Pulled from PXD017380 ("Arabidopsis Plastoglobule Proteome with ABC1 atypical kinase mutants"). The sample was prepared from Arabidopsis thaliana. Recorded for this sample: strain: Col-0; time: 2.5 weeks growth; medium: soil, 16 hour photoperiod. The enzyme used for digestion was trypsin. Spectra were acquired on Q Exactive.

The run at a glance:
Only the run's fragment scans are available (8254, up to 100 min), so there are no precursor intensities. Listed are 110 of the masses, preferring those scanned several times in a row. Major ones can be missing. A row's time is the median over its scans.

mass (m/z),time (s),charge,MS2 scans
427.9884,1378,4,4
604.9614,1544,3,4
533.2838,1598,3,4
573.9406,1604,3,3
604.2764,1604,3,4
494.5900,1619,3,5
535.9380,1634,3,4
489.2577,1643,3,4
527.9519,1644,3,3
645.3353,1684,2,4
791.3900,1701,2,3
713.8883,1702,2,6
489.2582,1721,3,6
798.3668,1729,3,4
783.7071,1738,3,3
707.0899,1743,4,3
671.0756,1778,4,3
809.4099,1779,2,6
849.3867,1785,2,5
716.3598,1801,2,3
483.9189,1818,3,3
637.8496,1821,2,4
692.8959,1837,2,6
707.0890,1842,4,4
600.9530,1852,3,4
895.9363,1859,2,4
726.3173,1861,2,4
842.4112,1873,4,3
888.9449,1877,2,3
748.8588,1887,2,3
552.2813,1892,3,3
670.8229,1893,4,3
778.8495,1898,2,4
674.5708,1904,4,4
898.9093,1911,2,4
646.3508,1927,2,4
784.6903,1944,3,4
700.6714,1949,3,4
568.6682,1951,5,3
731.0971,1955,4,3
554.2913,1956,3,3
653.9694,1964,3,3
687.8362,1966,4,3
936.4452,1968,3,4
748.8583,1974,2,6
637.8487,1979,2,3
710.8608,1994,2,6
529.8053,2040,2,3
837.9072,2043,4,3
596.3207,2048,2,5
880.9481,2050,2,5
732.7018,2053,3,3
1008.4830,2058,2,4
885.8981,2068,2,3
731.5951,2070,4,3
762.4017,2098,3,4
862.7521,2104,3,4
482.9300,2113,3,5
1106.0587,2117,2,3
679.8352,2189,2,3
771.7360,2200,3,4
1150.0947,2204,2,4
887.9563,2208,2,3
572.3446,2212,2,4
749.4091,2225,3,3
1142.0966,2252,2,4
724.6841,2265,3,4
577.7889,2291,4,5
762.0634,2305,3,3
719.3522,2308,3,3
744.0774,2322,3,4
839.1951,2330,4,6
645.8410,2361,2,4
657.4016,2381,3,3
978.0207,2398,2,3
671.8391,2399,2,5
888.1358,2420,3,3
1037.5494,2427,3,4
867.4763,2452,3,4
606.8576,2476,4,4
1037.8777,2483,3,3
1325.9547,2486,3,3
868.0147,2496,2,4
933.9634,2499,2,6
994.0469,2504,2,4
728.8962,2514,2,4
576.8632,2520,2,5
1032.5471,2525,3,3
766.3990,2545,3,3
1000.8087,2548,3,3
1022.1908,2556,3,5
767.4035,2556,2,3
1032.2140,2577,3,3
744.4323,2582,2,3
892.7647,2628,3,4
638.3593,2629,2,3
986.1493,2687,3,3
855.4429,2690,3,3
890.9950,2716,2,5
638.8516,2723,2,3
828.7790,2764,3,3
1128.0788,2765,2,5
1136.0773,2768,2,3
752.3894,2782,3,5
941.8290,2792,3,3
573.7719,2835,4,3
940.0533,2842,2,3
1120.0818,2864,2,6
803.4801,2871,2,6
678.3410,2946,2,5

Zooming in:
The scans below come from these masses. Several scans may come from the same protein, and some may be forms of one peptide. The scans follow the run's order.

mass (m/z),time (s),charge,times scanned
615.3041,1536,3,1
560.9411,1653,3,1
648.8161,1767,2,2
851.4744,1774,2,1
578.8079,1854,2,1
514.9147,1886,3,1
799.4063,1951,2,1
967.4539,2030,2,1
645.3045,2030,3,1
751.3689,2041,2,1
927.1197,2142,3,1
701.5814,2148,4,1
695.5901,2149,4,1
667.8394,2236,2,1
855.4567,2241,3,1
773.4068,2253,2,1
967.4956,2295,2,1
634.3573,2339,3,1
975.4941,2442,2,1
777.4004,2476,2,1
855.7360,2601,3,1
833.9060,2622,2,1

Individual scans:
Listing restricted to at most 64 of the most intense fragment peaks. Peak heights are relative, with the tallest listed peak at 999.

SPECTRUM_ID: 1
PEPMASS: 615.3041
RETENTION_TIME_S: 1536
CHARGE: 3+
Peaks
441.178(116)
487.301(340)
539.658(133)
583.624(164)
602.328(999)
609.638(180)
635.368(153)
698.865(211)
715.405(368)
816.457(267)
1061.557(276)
Candidate peptides:
1) QAM(ox)TPHTSGTTIDAQLR (fairly confident)
From: Formate dehydrogenase, chloroplastic/mitochondrial (FDH1, Q9S7E4)
Fragment ions:
y4	487.30
y5	602.33
prec-NH3+++	609.64
y13++	698.87
y6	715.41
y7	816.46
y10	1061.56

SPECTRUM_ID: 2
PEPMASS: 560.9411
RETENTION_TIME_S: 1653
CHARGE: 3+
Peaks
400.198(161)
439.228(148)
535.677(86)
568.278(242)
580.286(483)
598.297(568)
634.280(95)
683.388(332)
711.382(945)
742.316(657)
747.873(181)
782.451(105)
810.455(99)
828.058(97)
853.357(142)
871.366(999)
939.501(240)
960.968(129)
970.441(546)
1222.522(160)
Candidate peptides:
1) RGEGPTLVEC(pam)ETYR (fairly confident)
From: Pyruvate dehydrogenase E1 component subunit alpha (AT9943_LOCUS7, A0A7G2DRX4)
Fragment ions:
b4	400.20
y3	439.23
y4	568.28
b6-H2O	580.29
b6	598.30
a7	683.39
b7	711.38
y5	742.32
b8	810.46
y6-H2O	853.36
y6	871.37
b9	939.50
y7	970.44

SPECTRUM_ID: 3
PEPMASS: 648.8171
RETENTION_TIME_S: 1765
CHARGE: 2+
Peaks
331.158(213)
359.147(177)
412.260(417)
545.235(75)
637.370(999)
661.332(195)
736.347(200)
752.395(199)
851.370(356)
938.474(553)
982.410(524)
Candidate peptides:
1) SGDVWDPQPAPK (fairly confident)
From: Formate dehydrogenase, chloroplastic/mitochondrial (FDH1, Q9S7E4)
Fragment ions:
y4	412.26
b5	545.24
y6	637.37
y7	752.40
y8	938.47

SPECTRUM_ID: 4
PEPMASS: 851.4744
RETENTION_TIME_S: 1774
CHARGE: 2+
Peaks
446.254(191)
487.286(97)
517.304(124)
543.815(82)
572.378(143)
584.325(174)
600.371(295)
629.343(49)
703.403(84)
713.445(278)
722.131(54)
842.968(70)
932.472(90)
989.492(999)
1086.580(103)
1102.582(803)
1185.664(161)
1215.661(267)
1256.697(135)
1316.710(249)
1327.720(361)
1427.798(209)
Candidate peptides:
1) KGVTTIIGGGDSVAAVEK (confident)
From: Phosphoglycerate kinase 1, chloroplastic (PGK1, Q9LD57) (or a close relative)
Fragment ions:
y4	446.25
b5	487.29
y5	517.30
a6	572.38
b13-H2O++	584.33
b6	600.37
y7	703.40
b7	713.45
prec-NH3++	842.97
y10	932.47
y11	989.49
b12	1086.58
y12	1102.58
b13	1185.66
y13	1215.66
b14	1256.70
y14	1316.71
b15	1327.72

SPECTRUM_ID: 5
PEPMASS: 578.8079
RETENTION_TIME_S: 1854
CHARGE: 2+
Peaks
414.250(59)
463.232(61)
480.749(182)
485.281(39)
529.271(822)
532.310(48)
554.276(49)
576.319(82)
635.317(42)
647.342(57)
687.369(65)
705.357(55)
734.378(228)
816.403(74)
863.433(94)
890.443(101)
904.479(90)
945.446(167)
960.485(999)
Candidate peptides:
1) VPPEVMESIR (confident)
From: Isocitrate dehydrogenase [NAD] regulatory subunit 1, mitochondrial (IDH1, Q8LFC0)
Fragment ions:
y8++	480.75
y9++	529.27
y5	635.32
y6	734.38
y7	863.43
y8	960.49
Looks chimeric with: HVPEIEQGLSDVAQSK (3+, m/z 579.63): b4 463.23, y5 532.31, b5 576.32, b6 705.36, b8 890.44, y9 904.48

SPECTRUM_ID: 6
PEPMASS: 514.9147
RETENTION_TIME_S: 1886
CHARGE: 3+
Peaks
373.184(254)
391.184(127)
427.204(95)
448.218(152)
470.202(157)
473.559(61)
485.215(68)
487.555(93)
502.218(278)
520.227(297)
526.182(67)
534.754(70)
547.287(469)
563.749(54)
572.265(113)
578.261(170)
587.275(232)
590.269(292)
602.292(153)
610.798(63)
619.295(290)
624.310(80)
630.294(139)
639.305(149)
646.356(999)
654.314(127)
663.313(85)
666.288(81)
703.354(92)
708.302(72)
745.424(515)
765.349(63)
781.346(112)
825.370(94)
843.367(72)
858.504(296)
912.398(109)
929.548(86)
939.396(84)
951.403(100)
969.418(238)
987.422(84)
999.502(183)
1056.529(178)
Candidate peptides: unidentified

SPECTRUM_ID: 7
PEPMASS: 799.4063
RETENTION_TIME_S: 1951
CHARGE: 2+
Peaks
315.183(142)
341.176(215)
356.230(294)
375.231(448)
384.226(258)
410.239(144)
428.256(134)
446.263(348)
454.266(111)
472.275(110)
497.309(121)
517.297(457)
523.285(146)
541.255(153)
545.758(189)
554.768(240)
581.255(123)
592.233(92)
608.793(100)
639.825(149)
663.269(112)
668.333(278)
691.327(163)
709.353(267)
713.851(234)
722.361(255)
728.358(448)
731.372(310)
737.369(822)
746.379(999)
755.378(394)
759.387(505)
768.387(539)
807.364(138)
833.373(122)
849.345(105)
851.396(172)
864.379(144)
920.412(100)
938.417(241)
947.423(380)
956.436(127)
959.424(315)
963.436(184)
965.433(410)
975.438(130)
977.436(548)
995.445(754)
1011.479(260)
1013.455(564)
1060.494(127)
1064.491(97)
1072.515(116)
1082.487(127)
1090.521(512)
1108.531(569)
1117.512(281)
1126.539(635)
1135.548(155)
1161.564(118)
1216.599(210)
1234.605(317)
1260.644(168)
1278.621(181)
Candidate peptides:
1) GVTTIIGGGDSVAAVEK and an aluminium ion in place of three protons (+23.958 Da), position not fixed by the fragments (tentative)
From: Phosphoglycerate kinase 1, chloroplastic (PGK1, Q9LD57) (or a close relative), if the peptide is right
Fragment ions:
b4-H2O	341.18
y3	375.23
y4-H2O	428.26
y4	446.26
b5-H2O	454.27
b5	472.28
y5	517.30
y12-H2O++	554.77
y10-H2O	938.42
y10	956.44
y11-H2O	995.45
y11	1013.46
y12-H2O	1108.53
y12	1126.54

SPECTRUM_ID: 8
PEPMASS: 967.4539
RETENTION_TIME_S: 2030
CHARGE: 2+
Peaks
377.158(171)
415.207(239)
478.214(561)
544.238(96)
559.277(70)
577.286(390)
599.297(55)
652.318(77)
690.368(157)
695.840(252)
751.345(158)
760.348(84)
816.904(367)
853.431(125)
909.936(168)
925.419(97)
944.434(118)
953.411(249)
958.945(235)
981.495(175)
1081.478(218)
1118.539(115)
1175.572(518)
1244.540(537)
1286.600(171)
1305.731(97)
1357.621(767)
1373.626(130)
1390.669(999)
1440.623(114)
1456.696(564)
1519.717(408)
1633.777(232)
Candidate peptides:
1) DWLESQGHQYIVTDDK (confident)
From: Formate dehydrogenase, chloroplastic/mitochondrial (FDH1, Q9S7E4)
Fragment ions:
y4	478.21
b4	544.24
y5-H2O	559.28
y5	577.29
y11++	652.32
y6	690.37
y12++	695.84
y13-H2O++	751.35
y13++	760.35
y14++	816.90
y7	853.43
y15++	909.94
a8	925.42
b8	953.41
prec-NH3++	958.95
y8	981.50
b9	1081.48
y9	1118.54
y10	1175.57
b10	1244.54
y11-NH3	1286.60
b11	1357.62
y12-NH3	1373.63
y12	1390.67
b12	1456.70
y13	1519.72

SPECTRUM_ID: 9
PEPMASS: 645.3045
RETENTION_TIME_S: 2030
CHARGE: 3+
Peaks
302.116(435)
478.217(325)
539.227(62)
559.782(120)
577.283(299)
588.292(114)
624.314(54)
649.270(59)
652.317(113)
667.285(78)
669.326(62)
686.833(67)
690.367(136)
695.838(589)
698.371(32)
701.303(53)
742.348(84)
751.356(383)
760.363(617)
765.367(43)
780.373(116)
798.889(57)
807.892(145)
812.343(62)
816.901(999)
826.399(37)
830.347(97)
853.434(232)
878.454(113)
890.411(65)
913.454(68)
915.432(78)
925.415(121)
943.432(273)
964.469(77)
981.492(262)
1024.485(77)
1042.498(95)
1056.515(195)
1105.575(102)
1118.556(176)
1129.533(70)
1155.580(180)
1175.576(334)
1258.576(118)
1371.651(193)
Same neutral mass as scan 8, in a different charge state and at about the same time. Shared peaks include scan 8's y7, y8, y9, y10, y11++, y12++, y13++ and y14++.
Candidate peptides:
1) DWLESQGHQYIVTDDK (confident)
From: Formate dehydrogenase, chloroplastic/mitochondrial (FDH1, Q9S7E4)
Fragment ions:
b2	302.12
y4	478.22
y9++	559.78
y5	577.28
y10++	588.29
y11++	652.32
y12-H2O++	686.83
y6	690.37
y12++	695.84
y13-H2O++	751.36
y13++	760.36
y14-H2O++	807.89
y14++	816.90
y7	853.43
y8-NH3	964.47
y8	981.49
y9	1118.56
y10	1175.58

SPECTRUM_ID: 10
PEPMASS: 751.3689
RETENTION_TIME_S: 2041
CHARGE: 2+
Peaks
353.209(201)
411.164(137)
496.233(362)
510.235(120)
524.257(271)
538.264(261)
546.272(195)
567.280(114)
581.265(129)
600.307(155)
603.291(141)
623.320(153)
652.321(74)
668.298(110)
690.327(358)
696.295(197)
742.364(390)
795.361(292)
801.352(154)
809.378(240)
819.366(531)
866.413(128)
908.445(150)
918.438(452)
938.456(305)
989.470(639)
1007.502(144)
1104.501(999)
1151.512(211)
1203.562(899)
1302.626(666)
Candidate peptides:
1) QAVVDAVESGHIGGY (confident)
From: Formate dehydrogenase, chloroplastic/mitochondrial (FDH1, Q9S7E4)
Fragment ions:
internal ESGH	411.16
b5-NH3	496.23
b11-H2O++	538.26
y5	546.27
b6-NH3	567.28
y6	603.29
b13-H2O++	623.32
b14-NH3++	652.32
y7	690.33
prec-H2O++	742.36
y8-H2O	801.35
y8	819.37
y9	918.44
b10-H2O	938.46
y10	989.47
y11	1104.50
y12	1203.56
y13	1302.63

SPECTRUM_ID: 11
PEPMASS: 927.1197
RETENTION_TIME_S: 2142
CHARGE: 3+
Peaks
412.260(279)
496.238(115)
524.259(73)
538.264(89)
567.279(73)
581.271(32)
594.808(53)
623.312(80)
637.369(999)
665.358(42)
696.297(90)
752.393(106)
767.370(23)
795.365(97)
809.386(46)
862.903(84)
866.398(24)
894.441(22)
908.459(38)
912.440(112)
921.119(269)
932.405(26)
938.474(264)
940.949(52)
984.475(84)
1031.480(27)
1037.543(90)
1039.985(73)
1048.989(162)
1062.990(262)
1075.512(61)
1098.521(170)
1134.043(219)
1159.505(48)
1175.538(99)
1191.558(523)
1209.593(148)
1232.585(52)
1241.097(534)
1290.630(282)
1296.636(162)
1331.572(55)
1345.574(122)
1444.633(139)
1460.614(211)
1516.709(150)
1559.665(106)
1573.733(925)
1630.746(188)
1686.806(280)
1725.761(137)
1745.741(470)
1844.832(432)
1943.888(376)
Against scan 3, this peptide measures about 1482.72 Da heavier. Recurring here: scan 3's y4, y6, y7 and y8.
Candidate peptides:
1) QAVVDAVESGHIGGYSGDVWDPQPAPK (confident)
From: Formate dehydrogenase, chloroplastic/mitochondrial (FDH1, Q9S7E4)
Fragment ions:
y4	412.26
b5-NH3	496.24
b11-H2O++	538.26
b6-NH3	567.28
b12-H2O++	594.81
b13-H2O++	623.31
y6	637.37
b7-H2O	665.36
y7	752.39
b18-H2O++	862.90
y17++	912.44
prec-H2O+++	921.12
y8	938.47
y18++	940.95
y19++	984.48
y9	1037.54
y20-H2O++	1039.99
y20++	1048.99
b21-H2O++	1062.99
b11-H2O	1075.51
y21++	1098.52
y22++	1134.04
b23-H2O++	1175.54
y23++	1191.56
y11	1209.59
y24-NH3++	1232.59
y24++	1241.10
y25++	1290.63
y12	1296.64
y14	1516.71
y15	1573.73
y16	1686.81
b18-NH3	1725.76

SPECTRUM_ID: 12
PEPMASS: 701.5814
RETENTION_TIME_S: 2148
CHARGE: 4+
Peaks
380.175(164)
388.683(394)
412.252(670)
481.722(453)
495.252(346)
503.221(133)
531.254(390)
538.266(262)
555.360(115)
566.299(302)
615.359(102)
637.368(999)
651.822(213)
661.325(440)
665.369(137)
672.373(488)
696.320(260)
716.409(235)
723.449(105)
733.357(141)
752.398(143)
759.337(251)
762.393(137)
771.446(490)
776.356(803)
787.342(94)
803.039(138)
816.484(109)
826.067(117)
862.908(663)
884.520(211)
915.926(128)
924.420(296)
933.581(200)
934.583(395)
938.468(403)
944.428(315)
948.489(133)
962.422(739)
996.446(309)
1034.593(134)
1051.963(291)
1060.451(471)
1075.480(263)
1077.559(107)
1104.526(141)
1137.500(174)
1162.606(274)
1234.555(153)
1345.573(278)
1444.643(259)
Candidate peptides:
1) QAVVDAVESGHIGGYSGDVWDPQPAPK and an aluminium ion in place of three protons (+23.958 Da), position not fixed by the fragments (tentative)
From: Formate dehydrogenase, chloroplastic/mitochondrial (FDH1, Q9S7E4), if the peptide is right
Fragment ions:
y7++	388.68
y4	412.25
y8++	481.72
b5-H2O	495.25
y9++	531.25
b11-H2O++	538.27
b6-H2O	566.30
y6	637.37
b14-H2O++	651.82
b7-H2O	665.37
b15-H2O++	733.36
y7-NH3	759.34
y7	776.36
b18-H2O++	862.91
y17++	924.42
b10-H2O	938.47
y8-H2O	944.43
y8	962.42
y19++	996.45
y20-H2O++	1051.96
y22-NH3++	1137.50

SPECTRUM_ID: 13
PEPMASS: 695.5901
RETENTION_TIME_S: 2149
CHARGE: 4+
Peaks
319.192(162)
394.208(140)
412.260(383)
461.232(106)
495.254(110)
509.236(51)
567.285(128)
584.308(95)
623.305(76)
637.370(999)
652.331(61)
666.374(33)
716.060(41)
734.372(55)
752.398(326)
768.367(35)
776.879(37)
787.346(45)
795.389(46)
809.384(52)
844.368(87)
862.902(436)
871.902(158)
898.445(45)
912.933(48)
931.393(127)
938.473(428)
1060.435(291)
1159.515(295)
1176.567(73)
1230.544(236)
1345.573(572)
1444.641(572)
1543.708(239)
Same neutral mass as scan 11, at another charge and at about the same time. Recurring here: that scan's y4, y6, y7 and y8.
Candidate peptides:
1) QAVVDAVESGHIGGYSGDVWDPQPAPK (tentative)
From: Formate dehydrogenase, chloroplastic/mitochondrial (FDH1, Q9S7E4), if the peptide is right
Fragment ions:
y6++	319.19
internal PQPA	394.21
y4	412.26
y8-NH3++	461.23
b5-H2O	495.25
b6-NH3	567.29
b6	584.31
b13-H2O++	623.31
y6	637.37
b14-NH3++	652.33
y7-H2O	734.37
y7	752.40
b16-H2O++	776.88
b8-NH3	795.39
b18-H2O++	862.90
b18++	871.90
b19-NH3++	912.93
y8	938.47

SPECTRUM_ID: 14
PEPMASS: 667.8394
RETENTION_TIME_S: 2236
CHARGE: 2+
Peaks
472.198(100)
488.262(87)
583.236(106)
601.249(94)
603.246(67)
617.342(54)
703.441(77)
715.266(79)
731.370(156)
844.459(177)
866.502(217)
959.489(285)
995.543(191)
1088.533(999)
Candidate peptides:
1) FVEDLNEMLPK (confident)
From: Formate dehydrogenase, chloroplastic/mitochondrial (FDH1, Q9S7E4)
Fragment ions:
y5	617.34
y6	731.37
y7	844.46
y8	959.49
y9	1088.53

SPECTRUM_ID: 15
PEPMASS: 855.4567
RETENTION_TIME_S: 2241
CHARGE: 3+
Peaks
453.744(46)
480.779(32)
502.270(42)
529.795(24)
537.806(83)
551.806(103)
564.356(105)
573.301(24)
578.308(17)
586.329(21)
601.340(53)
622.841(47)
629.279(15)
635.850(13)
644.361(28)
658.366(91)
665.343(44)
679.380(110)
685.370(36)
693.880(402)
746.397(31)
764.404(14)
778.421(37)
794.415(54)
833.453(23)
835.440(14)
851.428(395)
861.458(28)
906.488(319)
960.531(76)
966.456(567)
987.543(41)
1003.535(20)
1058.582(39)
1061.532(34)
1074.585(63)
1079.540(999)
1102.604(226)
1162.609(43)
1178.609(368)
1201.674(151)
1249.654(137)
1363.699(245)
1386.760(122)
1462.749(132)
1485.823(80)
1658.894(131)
Candidate peptides:
1) AAVSALQHQPVVNAVIDGDDIIYR (confident)
From: Dihydrolipoyllysine-residue succinyltransferase component of 2-oxoglutarate dehydrogenase complex 1, mitochondrial (At5g55070, Q9FLQ4) (or a close relative)
Fragment ions:
b9++	453.74
b10++	502.27
b11++	551.81
y4	564.36
b12++	601.34
b13++	658.37
y5	679.38
b14-NH3++	685.37
b14++	693.88
b8	778.42
y6	794.42
y7	851.43
b9	906.49
y8	966.46
b10	1003.54
y9-H2O	1061.53
y9	1079.54
b11	1102.60
y10	1178.61
b12	1201.67
y11	1249.65
y12	1363.70
b14	1386.76
y13	1462.75
b15	1485.82
y15	1658.89

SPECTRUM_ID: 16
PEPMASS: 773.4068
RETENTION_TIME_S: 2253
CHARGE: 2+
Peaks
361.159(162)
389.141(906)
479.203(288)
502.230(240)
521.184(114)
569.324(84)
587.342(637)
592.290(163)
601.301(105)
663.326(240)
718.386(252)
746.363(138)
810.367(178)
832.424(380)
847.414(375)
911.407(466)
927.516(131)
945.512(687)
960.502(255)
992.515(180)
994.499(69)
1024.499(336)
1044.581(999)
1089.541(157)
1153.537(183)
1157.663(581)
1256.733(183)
Candidate peptides: unidentified

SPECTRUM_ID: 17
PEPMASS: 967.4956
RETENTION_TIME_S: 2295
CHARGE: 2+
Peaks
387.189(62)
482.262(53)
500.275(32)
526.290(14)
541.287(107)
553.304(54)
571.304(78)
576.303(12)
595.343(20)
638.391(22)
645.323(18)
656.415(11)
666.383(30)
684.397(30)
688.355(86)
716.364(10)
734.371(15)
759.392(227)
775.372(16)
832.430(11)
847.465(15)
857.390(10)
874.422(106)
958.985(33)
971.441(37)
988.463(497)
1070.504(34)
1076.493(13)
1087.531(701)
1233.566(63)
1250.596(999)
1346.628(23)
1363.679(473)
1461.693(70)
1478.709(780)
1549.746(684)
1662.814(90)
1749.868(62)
Candidate peptides:
1) LASLADLYVNDAFGTAHR (confident)
From: Phosphoglycerate kinase 1, chloroplastic (PGK1, Q9LD57) (or a close relative)
Fragment ions:
internal SLAD	387.19
y5	541.29
b6-H2O	553.30
b7-H2O	666.38
b7	684.40
y6	688.36
y7	759.39
y14++	775.37
b8	847.47
y8-NH3	857.39
y8	874.42
prec-NH3++	958.99
y9-NH3	971.44
y9	988.46
y10-NH3	1070.50
y10	1087.53
y11-NH3	1233.57
y11	1250.60
y12	1363.68
y13-NH3	1461.69
y13	1478.71
y14	1549.75
y16	1749.87

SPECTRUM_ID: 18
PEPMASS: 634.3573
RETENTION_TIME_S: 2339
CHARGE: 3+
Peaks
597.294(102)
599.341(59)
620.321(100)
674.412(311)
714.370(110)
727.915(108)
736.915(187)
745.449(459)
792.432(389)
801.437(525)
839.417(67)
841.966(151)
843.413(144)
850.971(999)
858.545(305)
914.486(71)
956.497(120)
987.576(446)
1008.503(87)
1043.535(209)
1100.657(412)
Candidate peptides:
1) SLVEEDKLELATELLAK (confident)
From: Phosphoglycerate kinase 1, chloroplastic (PGK1, Q9LD57)
Fragment ions:
y6	674.41
y13-H2O++	727.92
y13++	736.92
y7	745.45
y14-H2O++	792.43
y14++	801.44
y15-H2O++	841.97
y15++	850.97
b8	914.49
y9	987.58
b9	1043.54
y10	1100.66

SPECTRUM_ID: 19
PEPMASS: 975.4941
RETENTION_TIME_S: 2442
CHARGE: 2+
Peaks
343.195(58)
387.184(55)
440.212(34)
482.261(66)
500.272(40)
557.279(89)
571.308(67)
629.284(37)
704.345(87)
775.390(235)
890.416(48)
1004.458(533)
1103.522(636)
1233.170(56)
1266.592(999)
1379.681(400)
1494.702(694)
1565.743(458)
Relative to scan 17, the neutral mass is about 16.00 Da heavier. Moved by the same mass: that scan's y5 to 557.28, y6 to 704.35, y7 to 775.39, y8 to 890.42, y9 to 1004.46.
Candidate peptides:
1) LASLADLYVNDAFGTAH(ox)R (leaning)
From: Phosphoglycerate kinase 1, chloroplastic (PGK1, Q9LD57) (or a close relative), if the peptide is right
Fragment ions:
y5	557.28
b6	571.31
y6	704.35
y7	775.39
y8	890.42
y9	1004.46
y10	1103.52
y11	1266.59
y12	1379.68
y13	1494.70
y14	1565.74

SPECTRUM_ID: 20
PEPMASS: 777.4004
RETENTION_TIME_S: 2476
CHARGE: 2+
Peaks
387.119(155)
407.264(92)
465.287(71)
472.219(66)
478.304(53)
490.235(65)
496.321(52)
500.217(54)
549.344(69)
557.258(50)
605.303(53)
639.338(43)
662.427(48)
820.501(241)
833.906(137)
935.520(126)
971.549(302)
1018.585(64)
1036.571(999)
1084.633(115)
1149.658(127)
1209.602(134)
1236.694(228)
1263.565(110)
Candidate peptides:
1) MGESITDGTLAAFLK (confident)
From: Dihydrolipoyllysine-residue succinyltransferase component of 2-oxoglutarate dehydrogenase complex 1, mitochondrial (At5g55070, Q9FLQ4)
Fragment ions:
y3	407.26
y4	478.30
b5-H2O	500.22
y5	549.34
y6	662.43
y8	820.50
y9	935.52
y10	1036.57
y11	1149.66
y12	1236.69

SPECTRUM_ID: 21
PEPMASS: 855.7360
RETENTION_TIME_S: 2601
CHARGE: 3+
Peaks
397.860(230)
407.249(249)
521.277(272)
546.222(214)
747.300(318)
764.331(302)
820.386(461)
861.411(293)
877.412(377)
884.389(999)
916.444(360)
Candidate peptides:
1) DSQNTFALLTTFNEVDM(ox)TNLM(ox)K (tentative)
From: Dihydrolipoyllysine-residue succinyltransferase component of 2-oxoglutarate dehydrogenase complex 1, mitochondrial (At5g55070, Q9FLQ4) (or a close relative), if the peptide is right
Fragment ions:
y4	521.28
b5	546.22
b7-NH3	747.30
b7	764.33
b8	877.41
y7	884.39

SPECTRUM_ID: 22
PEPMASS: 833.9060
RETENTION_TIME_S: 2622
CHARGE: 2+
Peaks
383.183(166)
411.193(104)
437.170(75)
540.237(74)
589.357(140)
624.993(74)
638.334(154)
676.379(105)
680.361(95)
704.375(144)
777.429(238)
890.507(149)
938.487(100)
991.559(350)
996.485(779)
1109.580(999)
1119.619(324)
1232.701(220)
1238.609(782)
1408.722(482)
Candidate peptides:
1) EEGLELYEDMILGR (fairly confident)
From: Pyruvate dehydrogenase E1 component subunit alpha (AT9943_LOCUS7, A0A7G2DRX4)
Fragment ions:
b4-H2O	411.19
b5-H2O	540.24
y5	589.36
y6	704.38
y8	996.49
y9	1109.58
y10	1238.61
y12	1408.72

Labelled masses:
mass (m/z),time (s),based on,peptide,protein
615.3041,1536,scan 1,QAM(ox)TPHTSGTTIDAQLR,FDH1
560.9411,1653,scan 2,RGEGPTLVEC(pam)ETYR,Pyruvate dehydrogenase E1 component subunit alpha (A0A7G2DRX4)
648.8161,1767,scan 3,SGDVWDPQPAPK,FDH1
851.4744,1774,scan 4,KGVTTIIGGGDSVAAVEK,PGK1 (or a close relative)
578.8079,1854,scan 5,VPPEVMESIR,IDH1
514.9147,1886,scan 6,unknown,-
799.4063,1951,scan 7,"GVTTIIGGGDSVAAVEK plus an aluminium ion in place of three protons (+23.958 Da), site not determined (only a guess)","PGK1 (or a close relative), if the peptide is right"
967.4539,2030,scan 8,DWLESQGHQYIVTDDK,FDH1
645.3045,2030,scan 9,DWLESQGHQYIVTDDK,FDH1
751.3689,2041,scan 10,QAVVDAVESGHIGGY,FDH1
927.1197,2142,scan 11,QAVVDAVESGHIGGYSGDVWDPQPAPK,FDH1
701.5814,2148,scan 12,"QAVVDAVESGHIGGYSGDVWDPQPAPK plus an aluminium ion in place of three protons (+23.958 Da), site not determined (only a guess)","FDH1, if the peptide is right"
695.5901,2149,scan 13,QAVVDAVESGHIGGYSGDVWDPQPAPK (uncertain),"FDH1, if the peptide is right"
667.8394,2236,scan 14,FVEDLNEMLPK,FDH1
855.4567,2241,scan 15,AAVSALQHQPVVNAVIDGDDIIYR,At5g55070 (or a close relative)
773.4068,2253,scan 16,unknown,-
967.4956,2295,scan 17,LASLADLYVNDAFGTAHR,PGK1 (or a close relative)
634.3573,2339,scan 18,SLVEEDKLELATELLAK,PGK1
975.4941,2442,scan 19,LASLADLYVNDAFGTAH(ox)R (uncertain),"PGK1 (or a close relative), if the peptide is right"
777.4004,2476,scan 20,MGESITDGTLAAFLK,At5g55070
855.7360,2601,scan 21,DSQNTFALLTTFNEVDM(ox)TNLM(ox)K (uncertain),"At5g55070 (or a close relative), if the peptide is right"
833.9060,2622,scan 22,EEGLELYEDMILGR,Pyruvate dehydrogenase E1 component subunit alpha (A0A7G2DRX4)

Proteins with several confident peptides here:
- Scans 1, 3, 8, 9, 10, 11 and 14: 6 peptides of Formate dehydrogenase, chloroplastic/mitochondrial (FDH1, Q9S7E4). These scans cover residues 67-82, 243-253, 297-323 and 333-349 of its 384 residues. Scans 12 and 13 may belong here too.
- Scans 2 and 22: 2 peptides of Pyruvate dehydrogenase E1 component subunit alpha (AT9943_LOCUS7, A0A7G2DRX4). These scans cover residues 192-205 and 418-431 of its 835 residues.
- Scans 4, 17 and 18: 3 peptides of Phosphoglycerate kinase 1, chloroplastic (PGK1, Q9LD57). These scans cover residues 213-230, 316-332 and 424-441 of its 481 residues. 2 of the peptides could also come from a close relative. Scans 7 and 19 may belong here too.
- Scans 15 and 20: 2 peptides of Dihydrolipoyllysine-residue succinyltransferase component of 2-oxoglutarate dehydrogenase complex 1, mitochondrial (At5g55070, Q9FLQ4). These scans cover residues 101-115 and 300-323 of its 464 residues. 1 of the peptides could also come from a close relative. Scan 21 may belong here too.